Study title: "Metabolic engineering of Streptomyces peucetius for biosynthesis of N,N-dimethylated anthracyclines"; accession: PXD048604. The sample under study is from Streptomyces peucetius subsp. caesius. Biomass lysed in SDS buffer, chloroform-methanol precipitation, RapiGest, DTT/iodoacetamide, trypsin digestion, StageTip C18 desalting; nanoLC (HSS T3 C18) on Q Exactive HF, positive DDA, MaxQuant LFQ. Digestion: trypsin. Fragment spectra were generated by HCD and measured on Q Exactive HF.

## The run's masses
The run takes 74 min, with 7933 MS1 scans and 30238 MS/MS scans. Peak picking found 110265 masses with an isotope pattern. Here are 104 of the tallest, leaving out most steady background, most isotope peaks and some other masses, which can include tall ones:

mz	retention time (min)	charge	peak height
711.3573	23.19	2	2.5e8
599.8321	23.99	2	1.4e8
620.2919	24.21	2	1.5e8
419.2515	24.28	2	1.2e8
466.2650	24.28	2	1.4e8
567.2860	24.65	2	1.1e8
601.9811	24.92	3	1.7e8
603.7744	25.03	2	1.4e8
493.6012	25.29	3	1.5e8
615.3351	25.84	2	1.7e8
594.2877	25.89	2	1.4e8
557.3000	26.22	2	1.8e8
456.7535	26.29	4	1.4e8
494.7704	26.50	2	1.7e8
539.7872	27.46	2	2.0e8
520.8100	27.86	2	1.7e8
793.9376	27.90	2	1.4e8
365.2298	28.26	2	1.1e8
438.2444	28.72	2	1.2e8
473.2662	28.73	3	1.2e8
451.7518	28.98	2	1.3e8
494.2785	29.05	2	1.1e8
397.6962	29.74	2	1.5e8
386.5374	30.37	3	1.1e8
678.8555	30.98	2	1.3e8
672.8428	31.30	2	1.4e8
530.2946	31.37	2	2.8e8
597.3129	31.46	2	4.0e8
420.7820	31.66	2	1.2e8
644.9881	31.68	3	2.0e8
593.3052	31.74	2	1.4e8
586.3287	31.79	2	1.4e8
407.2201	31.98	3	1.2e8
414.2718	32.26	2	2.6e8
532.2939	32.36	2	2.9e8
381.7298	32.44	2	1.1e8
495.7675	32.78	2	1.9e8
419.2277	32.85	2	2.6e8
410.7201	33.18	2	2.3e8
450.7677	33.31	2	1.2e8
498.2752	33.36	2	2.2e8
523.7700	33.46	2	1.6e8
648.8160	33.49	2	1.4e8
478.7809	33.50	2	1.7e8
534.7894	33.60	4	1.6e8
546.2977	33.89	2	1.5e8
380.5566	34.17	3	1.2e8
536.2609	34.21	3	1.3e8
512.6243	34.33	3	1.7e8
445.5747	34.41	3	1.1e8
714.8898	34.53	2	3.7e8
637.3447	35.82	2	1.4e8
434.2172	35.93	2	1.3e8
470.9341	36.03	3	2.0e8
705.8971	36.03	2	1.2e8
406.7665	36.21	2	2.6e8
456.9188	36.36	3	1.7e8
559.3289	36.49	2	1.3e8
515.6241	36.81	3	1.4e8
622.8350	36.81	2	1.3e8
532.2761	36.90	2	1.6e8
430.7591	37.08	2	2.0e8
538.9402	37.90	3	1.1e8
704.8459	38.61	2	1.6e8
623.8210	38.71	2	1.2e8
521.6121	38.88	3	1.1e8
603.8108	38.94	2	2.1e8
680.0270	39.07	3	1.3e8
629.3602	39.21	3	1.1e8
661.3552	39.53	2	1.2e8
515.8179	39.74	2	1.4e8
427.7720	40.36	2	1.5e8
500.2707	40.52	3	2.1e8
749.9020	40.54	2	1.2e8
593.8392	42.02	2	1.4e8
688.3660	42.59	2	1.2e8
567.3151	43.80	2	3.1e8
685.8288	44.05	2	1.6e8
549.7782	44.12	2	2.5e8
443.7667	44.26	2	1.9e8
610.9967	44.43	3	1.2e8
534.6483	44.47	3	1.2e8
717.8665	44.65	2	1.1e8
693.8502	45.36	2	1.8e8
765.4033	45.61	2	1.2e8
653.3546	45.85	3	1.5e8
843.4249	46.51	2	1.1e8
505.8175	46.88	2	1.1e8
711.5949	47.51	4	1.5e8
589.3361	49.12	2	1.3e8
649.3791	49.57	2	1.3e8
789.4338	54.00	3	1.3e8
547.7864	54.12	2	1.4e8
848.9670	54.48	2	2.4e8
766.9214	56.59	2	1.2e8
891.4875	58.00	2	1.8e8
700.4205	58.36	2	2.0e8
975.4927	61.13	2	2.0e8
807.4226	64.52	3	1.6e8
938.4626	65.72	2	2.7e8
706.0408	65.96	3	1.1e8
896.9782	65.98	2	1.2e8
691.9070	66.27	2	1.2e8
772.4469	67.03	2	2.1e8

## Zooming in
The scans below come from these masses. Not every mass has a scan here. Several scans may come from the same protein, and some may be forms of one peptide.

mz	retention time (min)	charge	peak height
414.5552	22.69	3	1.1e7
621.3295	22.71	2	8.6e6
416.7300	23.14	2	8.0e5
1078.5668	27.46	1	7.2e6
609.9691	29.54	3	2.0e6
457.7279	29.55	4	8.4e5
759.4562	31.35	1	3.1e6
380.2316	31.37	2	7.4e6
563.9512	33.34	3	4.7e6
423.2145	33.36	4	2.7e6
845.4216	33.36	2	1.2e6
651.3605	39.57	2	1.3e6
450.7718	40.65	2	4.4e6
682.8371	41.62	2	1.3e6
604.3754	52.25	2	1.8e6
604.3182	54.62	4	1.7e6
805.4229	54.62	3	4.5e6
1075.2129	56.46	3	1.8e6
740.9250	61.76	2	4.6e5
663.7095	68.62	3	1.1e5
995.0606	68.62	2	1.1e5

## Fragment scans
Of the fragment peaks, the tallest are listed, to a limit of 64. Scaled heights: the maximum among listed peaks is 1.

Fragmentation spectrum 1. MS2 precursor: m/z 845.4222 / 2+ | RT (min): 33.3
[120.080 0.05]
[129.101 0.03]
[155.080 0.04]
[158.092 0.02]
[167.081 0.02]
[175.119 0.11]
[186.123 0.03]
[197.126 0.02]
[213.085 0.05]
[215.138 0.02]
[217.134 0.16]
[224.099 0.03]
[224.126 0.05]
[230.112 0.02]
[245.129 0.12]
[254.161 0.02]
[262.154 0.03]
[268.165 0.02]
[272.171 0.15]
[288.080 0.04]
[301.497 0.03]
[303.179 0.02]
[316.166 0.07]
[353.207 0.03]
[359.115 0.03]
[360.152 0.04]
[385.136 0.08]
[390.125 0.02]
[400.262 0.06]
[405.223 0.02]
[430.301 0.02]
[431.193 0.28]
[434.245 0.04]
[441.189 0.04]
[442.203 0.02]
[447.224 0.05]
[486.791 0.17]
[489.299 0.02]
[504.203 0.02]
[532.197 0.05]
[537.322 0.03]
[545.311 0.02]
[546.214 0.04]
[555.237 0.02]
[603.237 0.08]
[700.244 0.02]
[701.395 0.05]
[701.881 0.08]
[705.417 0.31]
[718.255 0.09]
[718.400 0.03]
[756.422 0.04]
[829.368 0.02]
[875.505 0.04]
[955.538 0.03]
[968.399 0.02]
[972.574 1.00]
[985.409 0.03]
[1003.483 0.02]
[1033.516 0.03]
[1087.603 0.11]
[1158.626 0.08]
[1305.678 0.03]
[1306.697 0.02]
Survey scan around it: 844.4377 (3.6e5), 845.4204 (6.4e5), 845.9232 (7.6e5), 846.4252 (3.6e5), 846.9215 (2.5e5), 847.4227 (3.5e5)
Interpreted peaks:
m/z 972.574: y9
m/z 705.417: y6
m/z 431.193: int. DPFA
m/z 486.791: y9++
m/z 217.134: int. PF-CO
m/z 272.171: y2
m/z 245.129: int. PF
m/z 175.119: y1
m/z 1087.603: y10
m/z 718.255: b7
m/z 385.136: b4
m/z 701.881: y13++
m/z 603.237: b6
m/z 1158.626: y11
m/z 316.166: int. PFA
m/z 400.262: y3
m/z 120.080: imm. F
m/z 213.085: int. DP
m/z 532.197: b5
m/z 288.080: b3
m/z 360.152: int. DPF
m/z 875.505: y8
m/z 155.080: int. PG
m/z 434.245: int. PAHK
m/z 537.322: y4
m/z 985.409: b10
m/z 955.538: y9-NH3
m/z 1305.678: y12
m/z 504.203: a5
m/z 268.165: int. PGL
m/z 700.244: b7-H2O
m/z 254.161: y2-H2O
m/z 158.092: y1-NH3
First choice: GDDPFADPGLPAHKPR - confident, 99%
From: Cytochrome bc1 complex Rieske iron-sulfur subunit (OGH68_09435, A0ABY6I6T7)

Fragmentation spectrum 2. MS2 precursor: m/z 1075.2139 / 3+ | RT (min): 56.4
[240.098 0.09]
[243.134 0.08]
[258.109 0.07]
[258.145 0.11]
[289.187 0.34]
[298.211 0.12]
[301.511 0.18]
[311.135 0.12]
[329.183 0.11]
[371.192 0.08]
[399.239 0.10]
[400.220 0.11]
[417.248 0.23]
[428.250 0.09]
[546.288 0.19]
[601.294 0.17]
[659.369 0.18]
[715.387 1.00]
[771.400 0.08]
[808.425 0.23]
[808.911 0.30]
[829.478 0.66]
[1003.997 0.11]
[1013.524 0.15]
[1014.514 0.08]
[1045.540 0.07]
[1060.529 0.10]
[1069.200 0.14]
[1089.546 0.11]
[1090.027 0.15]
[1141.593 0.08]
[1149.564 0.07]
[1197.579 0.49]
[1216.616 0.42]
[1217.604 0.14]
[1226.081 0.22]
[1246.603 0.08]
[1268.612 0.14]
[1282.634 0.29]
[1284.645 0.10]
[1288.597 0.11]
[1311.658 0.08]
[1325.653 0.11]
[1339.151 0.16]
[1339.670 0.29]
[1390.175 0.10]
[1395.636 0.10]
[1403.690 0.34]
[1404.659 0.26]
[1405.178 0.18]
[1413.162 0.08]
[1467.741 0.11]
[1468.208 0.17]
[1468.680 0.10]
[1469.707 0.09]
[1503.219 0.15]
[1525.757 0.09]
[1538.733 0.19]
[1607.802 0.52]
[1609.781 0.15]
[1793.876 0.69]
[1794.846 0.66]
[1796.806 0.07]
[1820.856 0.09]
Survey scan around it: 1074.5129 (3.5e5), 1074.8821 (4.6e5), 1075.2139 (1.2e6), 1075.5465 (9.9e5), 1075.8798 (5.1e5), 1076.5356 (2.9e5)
Interpreted peaks:
m/z 715.387: y13++
m/z 1793.876: b17
m/z 829.478: y8
m/z 1607.802: b15
m/z 1197.579: b22++
m/z 1216.616: b12
m/z 289.187: y3
m/z 1403.690: b26++
m/z 1282.634: b24++
m/z 417.248: y4
m/z 808.425: y15++
m/z 1226.081: b23++
m/z 1538.733: b29++
m/z 546.288: y5
m/z 659.369: y6
m/z 1339.151: b25++
m/z 1503.219: b28++
m/z 1069.200: prec-NH3+++
m/z 298.211: b3
m/z 1089.546: b20++
m/z 400.220: y4-NH3
m/z 1467.741: b27++
m/z 1003.997: y18++
m/z 240.098: int. EQ-H2O
m/z 371.192: int. LEQ
m/z 243.134: int. LE
m/z 258.109: int. EQ
m/z 1045.540: y10
First choice: ALLTGTTEGRTDYLDADLRDTDGILEQAAK via the M+1 peak - fairly confident, 90%

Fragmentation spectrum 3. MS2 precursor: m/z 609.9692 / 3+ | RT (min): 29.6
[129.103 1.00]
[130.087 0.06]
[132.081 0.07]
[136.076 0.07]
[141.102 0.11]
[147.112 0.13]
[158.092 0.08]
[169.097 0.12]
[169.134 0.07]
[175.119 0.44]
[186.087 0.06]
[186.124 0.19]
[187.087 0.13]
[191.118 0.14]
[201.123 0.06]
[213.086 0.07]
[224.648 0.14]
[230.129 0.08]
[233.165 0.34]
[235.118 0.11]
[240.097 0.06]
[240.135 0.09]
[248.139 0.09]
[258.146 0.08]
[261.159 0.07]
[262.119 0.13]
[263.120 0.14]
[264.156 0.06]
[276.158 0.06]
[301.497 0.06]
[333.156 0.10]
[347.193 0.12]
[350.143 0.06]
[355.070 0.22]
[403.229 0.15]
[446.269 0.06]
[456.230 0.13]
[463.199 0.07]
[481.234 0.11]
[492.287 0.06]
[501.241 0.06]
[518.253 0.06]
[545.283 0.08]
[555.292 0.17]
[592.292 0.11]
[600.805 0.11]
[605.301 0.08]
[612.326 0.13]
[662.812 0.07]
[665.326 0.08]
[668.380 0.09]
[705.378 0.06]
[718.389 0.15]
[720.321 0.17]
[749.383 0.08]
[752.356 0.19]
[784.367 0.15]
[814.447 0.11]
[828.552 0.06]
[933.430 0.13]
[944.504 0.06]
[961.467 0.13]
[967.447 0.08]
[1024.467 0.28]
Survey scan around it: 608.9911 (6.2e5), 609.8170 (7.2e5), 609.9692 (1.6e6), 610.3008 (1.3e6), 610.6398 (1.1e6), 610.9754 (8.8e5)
Interpreted peaks:
m/z 175.119: y1
m/z 233.165: a2
m/z 1024.467: y9
m/z 752.356: y6
m/z 186.124: b3-H2O++
m/z 720.321: y13++
m/z 403.229: y3
m/z 784.367: y14++
m/z 665.326: y5
m/z 967.447: y8
m/z 158.092: y1-NH3
m/z 605.301: y11++
m/z 261.159: b2
m/z 662.812: y12++
m/z 518.253: y4
First choice: FLKDDGKGSQSFDVER - confident, 99%
Apparently also in the isolation window: RGQNVLTQGGDEEALSR/3 at m/z 610.64, with y4 446.269, b4 456.230, b6 668.380, y9 933.430

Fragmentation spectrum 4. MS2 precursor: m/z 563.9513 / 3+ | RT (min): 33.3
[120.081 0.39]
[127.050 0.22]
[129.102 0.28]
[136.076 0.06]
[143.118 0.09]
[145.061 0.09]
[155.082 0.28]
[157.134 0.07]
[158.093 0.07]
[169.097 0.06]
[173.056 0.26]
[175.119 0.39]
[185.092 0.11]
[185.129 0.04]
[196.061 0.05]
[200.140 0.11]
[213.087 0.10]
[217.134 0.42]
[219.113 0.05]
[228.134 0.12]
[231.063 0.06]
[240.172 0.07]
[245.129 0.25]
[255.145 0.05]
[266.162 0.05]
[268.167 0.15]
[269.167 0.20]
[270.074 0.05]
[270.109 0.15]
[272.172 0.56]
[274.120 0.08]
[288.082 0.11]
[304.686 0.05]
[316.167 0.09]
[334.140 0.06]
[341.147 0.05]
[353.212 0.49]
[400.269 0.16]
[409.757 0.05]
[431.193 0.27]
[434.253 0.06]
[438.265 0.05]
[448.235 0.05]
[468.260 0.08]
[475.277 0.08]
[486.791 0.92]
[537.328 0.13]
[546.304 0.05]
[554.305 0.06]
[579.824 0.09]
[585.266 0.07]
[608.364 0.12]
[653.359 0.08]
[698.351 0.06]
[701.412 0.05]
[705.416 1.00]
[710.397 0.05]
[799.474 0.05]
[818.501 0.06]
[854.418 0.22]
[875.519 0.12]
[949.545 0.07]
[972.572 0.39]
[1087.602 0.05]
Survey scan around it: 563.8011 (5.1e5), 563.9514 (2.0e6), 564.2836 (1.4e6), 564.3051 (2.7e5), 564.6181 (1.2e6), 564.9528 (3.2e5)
The same neutral mass as scan 1, in a different charge state and at about the same time. The peaks in common include that scan's y2, y3, y4, y6, y8, y9, y9++ and y10.
Interpreted peaks:
m/z 705.416: y6
m/z 486.791: y9++
m/z 272.172: y2
m/z 353.212: y6++
m/z 217.134: int. PF-CO
m/z 175.119: y1
m/z 972.572: y9
m/z 120.081: imm. F
m/z 155.082: int. PG
m/z 431.193: int. DPFA
m/z 173.056: b2
m/z 245.129: int. PF
m/z 269.167: y4++
m/z 400.269: y3
m/z 268.167: int. PGL
m/z 270.109: int. DPG
m/z 537.328: y4
m/z 875.519: y8
m/z 608.364: y5
m/z 185.092: int. DP-CO
m/z 288.082: b3
m/z 213.087: int. DP
m/z 579.824: y11++
m/z 316.167: int. PFA
m/z 145.061: a2
m/z 653.359: y12++
m/z 468.260: y13+++
m/z 585.266: int. PFADPG
m/z 158.093: y1-NH3
m/z 334.140: int. FAD
m/z 818.501: y7
m/z 434.253: int. PAHK
m/z 231.063: int. DD
m/z 169.097: int. PA
m/z 266.162: int. HK
m/z 438.265: y8++
m/z 304.686: y5++
m/z 341.147: int. ADPG
m/z 270.074: b3-H2O
m/z 1087.602: y10
m/z 255.145: y2-NH3
m/z 409.757: y7++
m/z 219.113: int. FA
First choice: GDDPFADPGLPAHKPR - confident, 99%
From: Cytochrome bc1 complex Rieske iron-sulfur subunit (OGH68_09435, A0ABY6I6T7)

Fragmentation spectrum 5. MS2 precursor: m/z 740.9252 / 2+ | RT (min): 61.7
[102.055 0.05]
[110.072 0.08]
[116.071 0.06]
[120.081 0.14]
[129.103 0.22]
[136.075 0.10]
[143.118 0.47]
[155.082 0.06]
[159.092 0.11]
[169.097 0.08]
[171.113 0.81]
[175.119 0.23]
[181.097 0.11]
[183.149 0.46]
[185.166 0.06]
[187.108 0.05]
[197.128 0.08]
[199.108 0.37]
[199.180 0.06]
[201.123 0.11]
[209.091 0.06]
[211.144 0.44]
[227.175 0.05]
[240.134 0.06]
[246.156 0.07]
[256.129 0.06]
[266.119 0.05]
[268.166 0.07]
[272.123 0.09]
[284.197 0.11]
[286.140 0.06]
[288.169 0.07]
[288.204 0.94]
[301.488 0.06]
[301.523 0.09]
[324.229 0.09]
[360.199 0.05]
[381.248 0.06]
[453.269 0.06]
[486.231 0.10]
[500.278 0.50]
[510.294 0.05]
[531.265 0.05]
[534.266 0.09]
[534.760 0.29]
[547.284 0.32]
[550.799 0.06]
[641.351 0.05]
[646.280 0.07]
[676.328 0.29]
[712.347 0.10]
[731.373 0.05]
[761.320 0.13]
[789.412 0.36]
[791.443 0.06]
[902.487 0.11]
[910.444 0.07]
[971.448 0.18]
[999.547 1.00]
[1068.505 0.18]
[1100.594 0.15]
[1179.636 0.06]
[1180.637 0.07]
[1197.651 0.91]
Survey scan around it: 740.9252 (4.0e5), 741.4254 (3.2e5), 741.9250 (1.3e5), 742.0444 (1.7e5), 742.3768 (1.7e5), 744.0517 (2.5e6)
Interpreted peaks:
m/z 999.547: y9
m/z 288.204: y2
m/z 1197.651: y11
m/z 171.113: b2
m/z 500.278: y9++
m/z 143.118: a2
m/z 183.149: int. LP-CO
m/z 211.144: int. LP
m/z 199.108: int. PT
m/z 789.412: y7
m/z 547.284: y5
m/z 676.328: y6
m/z 175.119: y1
m/z 1100.594: y10
m/z 902.487: y8
m/z 181.097: int. PT-H2O
m/z 284.197: b3
m/z 324.229: int. LLP
m/z 1180.637: y11-H2O isotope
m/z 550.799: y10++
m/z 381.248: b4
m/z 199.180: int. LL-CO
m/z 453.269: int. PLLE
m/z 1179.636: y11-H2O
m/z 510.294: int. PLLEG
m/z 102.055: imm. E
m/z 227.175: int. LL
First choice: GLLPTPLLEGSDLR - confident, 99%
From: Fused response regulator/phosphatase (OGH68_16710, A0ABY6IAI7)

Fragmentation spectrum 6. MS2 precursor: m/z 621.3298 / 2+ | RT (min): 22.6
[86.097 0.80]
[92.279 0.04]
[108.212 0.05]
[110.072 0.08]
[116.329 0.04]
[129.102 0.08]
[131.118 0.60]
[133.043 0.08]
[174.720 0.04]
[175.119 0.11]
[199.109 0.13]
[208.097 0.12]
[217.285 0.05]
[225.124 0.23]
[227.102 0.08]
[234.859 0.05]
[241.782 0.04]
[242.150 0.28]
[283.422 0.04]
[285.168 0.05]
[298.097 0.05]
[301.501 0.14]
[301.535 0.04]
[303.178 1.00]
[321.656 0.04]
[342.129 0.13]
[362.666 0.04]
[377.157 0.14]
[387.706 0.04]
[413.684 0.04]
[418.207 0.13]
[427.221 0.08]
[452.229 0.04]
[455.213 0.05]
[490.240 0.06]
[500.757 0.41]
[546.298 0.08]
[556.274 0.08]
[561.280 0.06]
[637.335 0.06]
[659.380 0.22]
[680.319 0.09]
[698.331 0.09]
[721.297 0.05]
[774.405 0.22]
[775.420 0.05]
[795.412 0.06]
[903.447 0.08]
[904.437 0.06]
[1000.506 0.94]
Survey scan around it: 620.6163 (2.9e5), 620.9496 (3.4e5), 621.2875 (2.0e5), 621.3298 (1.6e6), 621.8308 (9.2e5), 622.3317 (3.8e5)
Interpreted peaks:
m/z 303.178: y2
m/z 1000.506: y8
m/z 86.097: imm. L/I
m/z 500.757: y8++
m/z 242.150: b2
m/z 225.124: b2-NH3
m/z 659.380: y5
m/z 774.405: y6
m/z 199.109: int. PE-CO
m/z 418.207: y3
m/z 342.129: int. PED
m/z 175.119: y1
m/z 698.331: int. PEDIKD
m/z 546.298: y4
m/z 903.447: y7
m/z 227.102: int. PE
m/z 556.274: y9-NH3++
m/z 455.213: int. PEDI
m/z 285.168: y2-H2O
m/z 452.229: y7++
m/z 387.706: y6++
First choice: LQPEDIKDQR - confident, 99%
From: Cytochrome bc1 complex Rieske iron-sulfur subunit (OGH68_09435, A0ABY6I6T7)

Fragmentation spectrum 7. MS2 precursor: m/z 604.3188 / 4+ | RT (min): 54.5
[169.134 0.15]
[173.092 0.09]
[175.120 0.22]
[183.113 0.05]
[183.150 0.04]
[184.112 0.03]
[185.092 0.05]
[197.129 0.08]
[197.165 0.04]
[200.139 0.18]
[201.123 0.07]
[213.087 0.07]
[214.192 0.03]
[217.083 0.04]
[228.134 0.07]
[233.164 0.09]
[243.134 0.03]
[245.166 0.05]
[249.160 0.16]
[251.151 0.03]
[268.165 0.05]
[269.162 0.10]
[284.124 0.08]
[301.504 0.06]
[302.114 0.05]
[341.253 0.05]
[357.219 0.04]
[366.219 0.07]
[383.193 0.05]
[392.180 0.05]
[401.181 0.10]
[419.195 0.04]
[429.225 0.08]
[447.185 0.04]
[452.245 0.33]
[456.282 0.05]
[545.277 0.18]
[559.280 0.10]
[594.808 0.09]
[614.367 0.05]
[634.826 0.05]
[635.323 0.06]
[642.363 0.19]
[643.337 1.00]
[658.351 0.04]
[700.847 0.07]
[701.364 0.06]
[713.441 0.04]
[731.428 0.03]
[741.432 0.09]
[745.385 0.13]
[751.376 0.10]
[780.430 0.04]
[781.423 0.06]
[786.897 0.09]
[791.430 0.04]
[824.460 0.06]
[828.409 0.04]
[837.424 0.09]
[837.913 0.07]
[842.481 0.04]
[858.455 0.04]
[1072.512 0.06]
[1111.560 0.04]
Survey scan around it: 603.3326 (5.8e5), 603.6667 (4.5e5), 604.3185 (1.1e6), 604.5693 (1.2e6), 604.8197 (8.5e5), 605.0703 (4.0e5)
Interpreted peaks:
m/z 643.337: y11++
m/z 452.245: y7++
m/z 175.120: y1
m/z 642.363: b5
m/z 545.277: y9++
m/z 169.134: int. PV-CO
m/z 401.181: int. VDW
m/z 751.376: y13++
m/z 837.424: y15++
m/z 786.897: y14++
m/z 594.808: y10++
m/z 741.432: b6
m/z 173.092: int. TA
m/z 429.225: y11+++
m/z 197.129: int. PV
m/z 366.219: y5++
m/z 201.123: int. VT
m/z 213.087: int. DP
m/z 700.847: y12++
m/z 635.323: y11-NH3++ isotope
m/z 1072.512: y9-NH3
m/z 824.460: b7-H2O
m/z 341.253: b3
m/z 456.282: b4
m/z 183.113: int. VT-H2O
m/z 268.165: int. PVA
m/z 383.193: int. DPVA
m/z 634.826: y11-NH3++
m/z 185.092: int. DP-CO
m/z 614.367: a5
m/z 302.114: int. DW
m/z 357.219: y5-H2O++
m/z 217.083: int. TD
m/z 713.441: a6
m/z 842.481: b7
m/z 828.409: y15-H2O++
m/z 731.428: y5
m/z 214.192: a2
First choice: KIVDWVTATDPVADGDRTWLR - confident, 99%

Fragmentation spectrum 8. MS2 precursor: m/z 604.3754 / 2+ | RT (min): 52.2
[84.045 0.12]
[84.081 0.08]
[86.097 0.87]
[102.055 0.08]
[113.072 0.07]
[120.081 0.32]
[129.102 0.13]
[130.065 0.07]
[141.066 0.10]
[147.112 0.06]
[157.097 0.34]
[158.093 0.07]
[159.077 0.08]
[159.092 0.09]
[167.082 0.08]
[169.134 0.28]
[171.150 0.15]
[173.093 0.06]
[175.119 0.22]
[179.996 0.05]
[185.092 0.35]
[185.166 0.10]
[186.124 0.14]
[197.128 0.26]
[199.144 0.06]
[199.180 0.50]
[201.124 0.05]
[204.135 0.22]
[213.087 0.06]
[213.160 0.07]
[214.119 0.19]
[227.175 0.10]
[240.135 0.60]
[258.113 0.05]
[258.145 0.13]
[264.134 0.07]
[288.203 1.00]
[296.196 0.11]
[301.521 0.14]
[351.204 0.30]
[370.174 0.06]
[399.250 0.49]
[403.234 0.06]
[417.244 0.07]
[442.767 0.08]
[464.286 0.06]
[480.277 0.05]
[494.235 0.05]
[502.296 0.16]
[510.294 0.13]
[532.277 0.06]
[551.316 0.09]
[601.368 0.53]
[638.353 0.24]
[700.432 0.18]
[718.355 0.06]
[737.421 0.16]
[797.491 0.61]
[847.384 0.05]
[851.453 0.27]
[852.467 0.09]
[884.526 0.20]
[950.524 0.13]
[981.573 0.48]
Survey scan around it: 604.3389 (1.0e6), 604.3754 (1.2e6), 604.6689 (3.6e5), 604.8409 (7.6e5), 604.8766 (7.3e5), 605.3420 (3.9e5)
Interpreted peaks:
m/z 288.203: y2
m/z 86.097: imm. L/I
m/z 797.491: y7
m/z 601.368: y5
m/z 199.180: a2
m/z 399.250: y7++
m/z 981.573: y9
m/z 185.092: int. PS
m/z 157.097: int. PS-CO
m/z 169.134: int. PV-CO
m/z 197.128: int. PV
m/z 175.119: y1
m/z 884.526: y8
m/z 700.432: y6
m/z 502.296: y4
m/z 171.150: int. VV-CO
m/z 510.294: int. PVVVD
m/z 296.196: int. PVV
m/z 227.175: b2
m/z 167.082: int. PS-H2O
m/z 442.767: y8++
m/z 158.093: y1-NH3
m/z 199.144: int. VV
m/z 403.234: y3
First choice: LIPSPVVVDIR - confident, 99%
From: Iron-containing alcohol dehydrogenase family protein (OGH68_32810, A0ABY6IFU8)

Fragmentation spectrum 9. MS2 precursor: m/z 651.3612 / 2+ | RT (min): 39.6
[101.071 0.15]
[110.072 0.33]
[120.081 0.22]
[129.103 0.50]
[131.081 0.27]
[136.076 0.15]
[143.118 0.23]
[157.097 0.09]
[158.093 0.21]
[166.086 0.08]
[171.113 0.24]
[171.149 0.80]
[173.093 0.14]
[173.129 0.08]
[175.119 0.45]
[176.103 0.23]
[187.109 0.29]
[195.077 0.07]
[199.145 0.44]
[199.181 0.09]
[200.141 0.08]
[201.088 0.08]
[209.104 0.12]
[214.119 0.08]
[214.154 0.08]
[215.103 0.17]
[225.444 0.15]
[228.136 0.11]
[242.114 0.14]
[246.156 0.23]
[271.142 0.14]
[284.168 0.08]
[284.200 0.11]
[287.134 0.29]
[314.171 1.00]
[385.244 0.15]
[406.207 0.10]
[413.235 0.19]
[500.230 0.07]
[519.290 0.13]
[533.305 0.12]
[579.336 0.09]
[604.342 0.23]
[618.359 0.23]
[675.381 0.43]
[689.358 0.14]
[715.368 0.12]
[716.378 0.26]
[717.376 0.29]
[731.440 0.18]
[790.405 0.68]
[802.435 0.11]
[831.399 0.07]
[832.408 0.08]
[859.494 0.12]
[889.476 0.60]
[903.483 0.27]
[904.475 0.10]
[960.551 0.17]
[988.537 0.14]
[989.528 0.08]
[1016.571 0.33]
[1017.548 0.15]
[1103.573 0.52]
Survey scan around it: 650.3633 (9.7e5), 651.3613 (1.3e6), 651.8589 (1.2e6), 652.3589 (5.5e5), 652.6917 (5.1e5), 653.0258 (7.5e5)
Interpreted peaks:
m/z 314.171: b3
m/z 171.149: a2
m/z 790.405: y8
m/z 889.476: y9
m/z 1103.573: y11
m/z 175.119: y1
m/z 199.145: b2
m/z 675.381: y7
m/z 187.109: int. VD-CO
m/z 604.342: y6
m/z 158.093: y1-NH3
m/z 215.103: int. VD
m/z 173.093: int. AT
m/z 988.537: y10
m/z 533.305: y5
First choice: VVDVVDAATGTVR - confident, 99%
From: VWA domain-containing protein (OGH68_12165, A0ABY6I862)

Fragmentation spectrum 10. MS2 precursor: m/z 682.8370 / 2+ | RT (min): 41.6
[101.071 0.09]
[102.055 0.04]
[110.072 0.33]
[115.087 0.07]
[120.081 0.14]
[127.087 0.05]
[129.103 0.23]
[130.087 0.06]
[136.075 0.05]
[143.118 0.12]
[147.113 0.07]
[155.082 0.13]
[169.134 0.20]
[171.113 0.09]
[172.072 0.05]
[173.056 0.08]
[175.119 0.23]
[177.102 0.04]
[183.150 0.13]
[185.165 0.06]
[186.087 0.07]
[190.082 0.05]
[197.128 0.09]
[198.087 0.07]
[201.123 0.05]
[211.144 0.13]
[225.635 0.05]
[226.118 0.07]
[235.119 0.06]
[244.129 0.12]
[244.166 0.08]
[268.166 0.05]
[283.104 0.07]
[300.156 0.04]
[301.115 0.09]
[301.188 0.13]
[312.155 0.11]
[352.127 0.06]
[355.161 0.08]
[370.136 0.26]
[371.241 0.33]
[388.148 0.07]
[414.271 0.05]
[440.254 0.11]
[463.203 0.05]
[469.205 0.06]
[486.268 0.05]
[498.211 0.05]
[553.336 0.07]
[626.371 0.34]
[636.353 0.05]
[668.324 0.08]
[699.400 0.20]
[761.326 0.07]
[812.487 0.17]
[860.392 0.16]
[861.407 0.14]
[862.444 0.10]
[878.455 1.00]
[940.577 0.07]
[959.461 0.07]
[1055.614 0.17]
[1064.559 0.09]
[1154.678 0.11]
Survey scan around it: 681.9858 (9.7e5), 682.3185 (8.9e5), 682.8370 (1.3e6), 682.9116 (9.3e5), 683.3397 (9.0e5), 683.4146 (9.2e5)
Interpreted peaks:
m/z 878.455: y7
m/z 370.136: b4-H2O
m/z 175.119: y1
m/z 1064.559: y9
m/z 101.071: imm. Q
m/z 301.115: b3
m/z 668.324: y5
m/z 173.056: b2
m/z 388.148: b4
m/z 283.104: b3-H2O
m/z 469.205: b5-H2O
m/z 268.166: int. PLG
m/z 498.211: y3
m/z 136.075: imm. Y
First choice: DGQSVPLGIYC(+57.02)R - confident, 99%

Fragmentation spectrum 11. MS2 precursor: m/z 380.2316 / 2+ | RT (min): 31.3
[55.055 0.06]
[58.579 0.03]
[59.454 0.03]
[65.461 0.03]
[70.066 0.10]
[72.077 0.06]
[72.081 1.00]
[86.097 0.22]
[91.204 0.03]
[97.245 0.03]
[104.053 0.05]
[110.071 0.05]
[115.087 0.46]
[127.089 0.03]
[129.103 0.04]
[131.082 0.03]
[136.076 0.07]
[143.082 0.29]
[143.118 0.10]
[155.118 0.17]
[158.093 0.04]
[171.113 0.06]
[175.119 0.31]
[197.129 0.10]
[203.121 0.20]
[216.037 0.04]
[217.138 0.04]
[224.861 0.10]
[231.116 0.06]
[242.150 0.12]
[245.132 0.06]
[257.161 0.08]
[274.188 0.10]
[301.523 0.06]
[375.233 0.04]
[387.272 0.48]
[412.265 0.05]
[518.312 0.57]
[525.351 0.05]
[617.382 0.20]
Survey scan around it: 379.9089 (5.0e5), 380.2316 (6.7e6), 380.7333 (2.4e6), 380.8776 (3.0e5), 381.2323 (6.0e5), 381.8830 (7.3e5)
Interpreted peaks:
m/z 72.081: imm. V
m/z 518.312: y4
m/z 387.272: y3
m/z 115.087: a2
m/z 175.119: y1
m/z 143.082: b2
m/z 86.097: imm. L/I
m/z 203.121: int. VM-CO
m/z 617.382: y5
m/z 242.150: b3
m/z 274.188: y2
m/z 143.118: int. AV-CO
m/z 257.161: y2-NH3
m/z 171.113: int. AV
m/z 245.132: int. MI
m/z 231.116: int. VM
m/z 104.053: imm. M
m/z 158.093: y1-NH3
m/z 217.138: int. MI-CO
First choice: AAVMIVR - confident, 99%
From: Cytochrome bc1 complex Rieske iron-sulfur subunit (OGH68_09435, A0ABY6I6T7)

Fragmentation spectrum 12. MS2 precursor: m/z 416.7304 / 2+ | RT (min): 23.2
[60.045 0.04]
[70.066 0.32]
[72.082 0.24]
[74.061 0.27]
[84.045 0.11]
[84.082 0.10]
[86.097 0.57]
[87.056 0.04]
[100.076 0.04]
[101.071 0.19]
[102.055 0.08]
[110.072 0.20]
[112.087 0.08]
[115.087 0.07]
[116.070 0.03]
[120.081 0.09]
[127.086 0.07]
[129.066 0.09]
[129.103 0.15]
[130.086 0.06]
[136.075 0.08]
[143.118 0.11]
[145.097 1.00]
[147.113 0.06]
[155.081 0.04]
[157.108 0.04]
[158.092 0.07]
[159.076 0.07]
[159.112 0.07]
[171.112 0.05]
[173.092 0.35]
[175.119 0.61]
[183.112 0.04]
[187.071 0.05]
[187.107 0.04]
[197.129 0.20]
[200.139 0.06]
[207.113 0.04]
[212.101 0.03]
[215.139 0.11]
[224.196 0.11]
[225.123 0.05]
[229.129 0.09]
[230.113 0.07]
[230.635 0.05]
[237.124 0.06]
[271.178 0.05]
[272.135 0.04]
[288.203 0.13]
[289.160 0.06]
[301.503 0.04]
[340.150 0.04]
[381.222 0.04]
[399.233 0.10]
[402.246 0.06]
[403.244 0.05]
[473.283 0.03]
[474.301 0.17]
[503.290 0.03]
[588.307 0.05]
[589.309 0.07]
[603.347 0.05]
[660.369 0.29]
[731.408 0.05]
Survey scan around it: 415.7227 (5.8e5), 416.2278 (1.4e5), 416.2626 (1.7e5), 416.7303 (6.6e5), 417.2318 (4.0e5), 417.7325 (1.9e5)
Interpreted peaks:
m/z 145.097: a2
m/z 175.119: y1
m/z 86.097: imm. L/I
m/z 173.092: b2
m/z 660.369: y6
m/z 74.061: a1
m/z 72.082: imm. V
m/z 101.071: int. AG-CO
m/z 474.301: y4
m/z 288.203: y2
m/z 84.045: imm. E-H2O
m/z 129.066: int. AG
m/z 102.055: imm. E
m/z 112.087: imm. R-NH3
m/z 158.092: y1-NH3
m/z 159.112: int. SV-CO
m/z 159.076: int. GE-CO
m/z 230.113: b3
m/z 187.071: int. GE
m/z 603.347: y5
m/z 731.408: y7
m/z 271.178: y2-NH3
m/z 60.045: imm. S
m/z 157.108: y1-H2O
m/z 187.107: int. SV
m/z 155.081: b2-H2O
m/z 212.101: b3-H2O
First choice: TAGESVLR - confident, 99%
From: Iron-containing alcohol dehydrogenase family protein (OGH68_32810, A0ABY6IFU8)

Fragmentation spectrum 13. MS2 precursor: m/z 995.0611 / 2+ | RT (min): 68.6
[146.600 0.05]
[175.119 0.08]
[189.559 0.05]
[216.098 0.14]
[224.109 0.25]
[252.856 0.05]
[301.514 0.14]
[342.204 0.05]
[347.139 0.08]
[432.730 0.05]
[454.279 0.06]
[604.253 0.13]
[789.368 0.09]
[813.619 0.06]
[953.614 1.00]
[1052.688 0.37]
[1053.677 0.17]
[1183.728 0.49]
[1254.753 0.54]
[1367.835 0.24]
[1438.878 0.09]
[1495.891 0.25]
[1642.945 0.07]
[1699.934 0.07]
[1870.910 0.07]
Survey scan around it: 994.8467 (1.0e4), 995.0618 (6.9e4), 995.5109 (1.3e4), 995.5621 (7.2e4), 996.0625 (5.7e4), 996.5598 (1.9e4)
Interpreted peaks:
m/z 953.614: y9
m/z 1254.753: y12
m/z 1183.728: y11
m/z 1052.688: y10
m/z 1495.891: y15
m/z 1367.835: y13
m/z 216.098: b2
m/z 604.253: b6-H2O
m/z 789.368: b8-NH3
m/z 1438.878: y14
m/z 347.139: b3
m/z 175.119: y1
m/z 1642.945: y16
First choice: NTMFGALAMVPLSGVVLLR - confident, 99%
From: Cytochrome bc1 complex Rieske iron-sulfur subunit (OGH68_09435, A0ABY6I6T7)

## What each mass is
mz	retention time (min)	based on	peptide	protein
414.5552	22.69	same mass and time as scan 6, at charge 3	LQPEDIKDQR	Cytochrome bc1 complex Rieske iron-sulfur subunit (A0ABY6I6T7)
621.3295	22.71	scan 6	LQPEDIKDQR	Cytochrome bc1 complex Rieske iron-sulfur subunit (A0ABY6I6T7)
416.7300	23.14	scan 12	TAGESVLR	Iron-containing alcohol dehydrogenase family protein (A0ABY6IFU8)
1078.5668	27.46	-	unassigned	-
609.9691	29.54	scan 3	FLKDDGKGSQSFDVER	-
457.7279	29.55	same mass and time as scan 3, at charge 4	FLKDDGKGSQSFDVER	-
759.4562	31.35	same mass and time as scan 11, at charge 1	AAVMIVR	Cytochrome bc1 complex Rieske iron-sulfur subunit (A0ABY6I6T7)
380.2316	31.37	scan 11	AAVMIVR	Cytochrome bc1 complex Rieske iron-sulfur subunit (A0ABY6I6T7)
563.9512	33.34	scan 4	GDDPFADPGLPAHKPR	Cytochrome bc1 complex Rieske iron-sulfur subunit (A0ABY6I6T7)
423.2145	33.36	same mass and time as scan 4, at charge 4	GDDPFADPGLPAHKPR	Cytochrome bc1 complex Rieske iron-sulfur subunit (A0ABY6I6T7)
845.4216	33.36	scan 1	GDDPFADPGLPAHKPR	Cytochrome bc1 complex Rieske iron-sulfur subunit (A0ABY6I6T7)
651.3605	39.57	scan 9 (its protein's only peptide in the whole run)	VVDVVDAATGTVR	VWA domain-containing protein (A0ABY6I862) (rests on one peptide)
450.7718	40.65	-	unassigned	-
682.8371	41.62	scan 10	DGQSVPLGIYC(+57.02)R	-
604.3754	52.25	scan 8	LIPSPVVVDIR	Iron-containing alcohol dehydrogenase family protein (A0ABY6IFU8)
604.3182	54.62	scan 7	KIVDWVTATDPVADGDRTWLR	-
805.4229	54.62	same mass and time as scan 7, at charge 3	KIVDWVTATDPVADGDRTWLR	-
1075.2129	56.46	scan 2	ALLTGTTEGRTDYLDADLRDTDGILEQAAK via the M+1 peak	-
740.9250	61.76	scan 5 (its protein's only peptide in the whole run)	GLLPTPLLEGSDLR	Fused response regulator/phosphatase (A0ABY6IAI7) (rests on one peptide)
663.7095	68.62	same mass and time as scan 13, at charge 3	NTMFGALAMVPLSGVVLLR	Cytochrome bc1 complex Rieske iron-sulfur subunit (A0ABY6I6T7)
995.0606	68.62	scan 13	NTMFGALAMVPLSGVVLLR	Cytochrome bc1 complex Rieske iron-sulfur subunit (A0ABY6I6T7)

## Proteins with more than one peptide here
- Scans 1, 4, 6, 11 and 13: 4 peptides of Cytochrome bc1 complex Rieske iron-sulfur subunit (OGH68_09435, A0ABY6I6T7). These scans cover residues 33-48, 172-190 and 252-268 of its 358 residues.
- Scans 8 and 12: 2 peptides of Iron-containing alcohol dehydrogenase family protein (OGH68_32810, A0ABY6IFU8). These scans cover residues 7-17 and 202-209 of its 353 residues.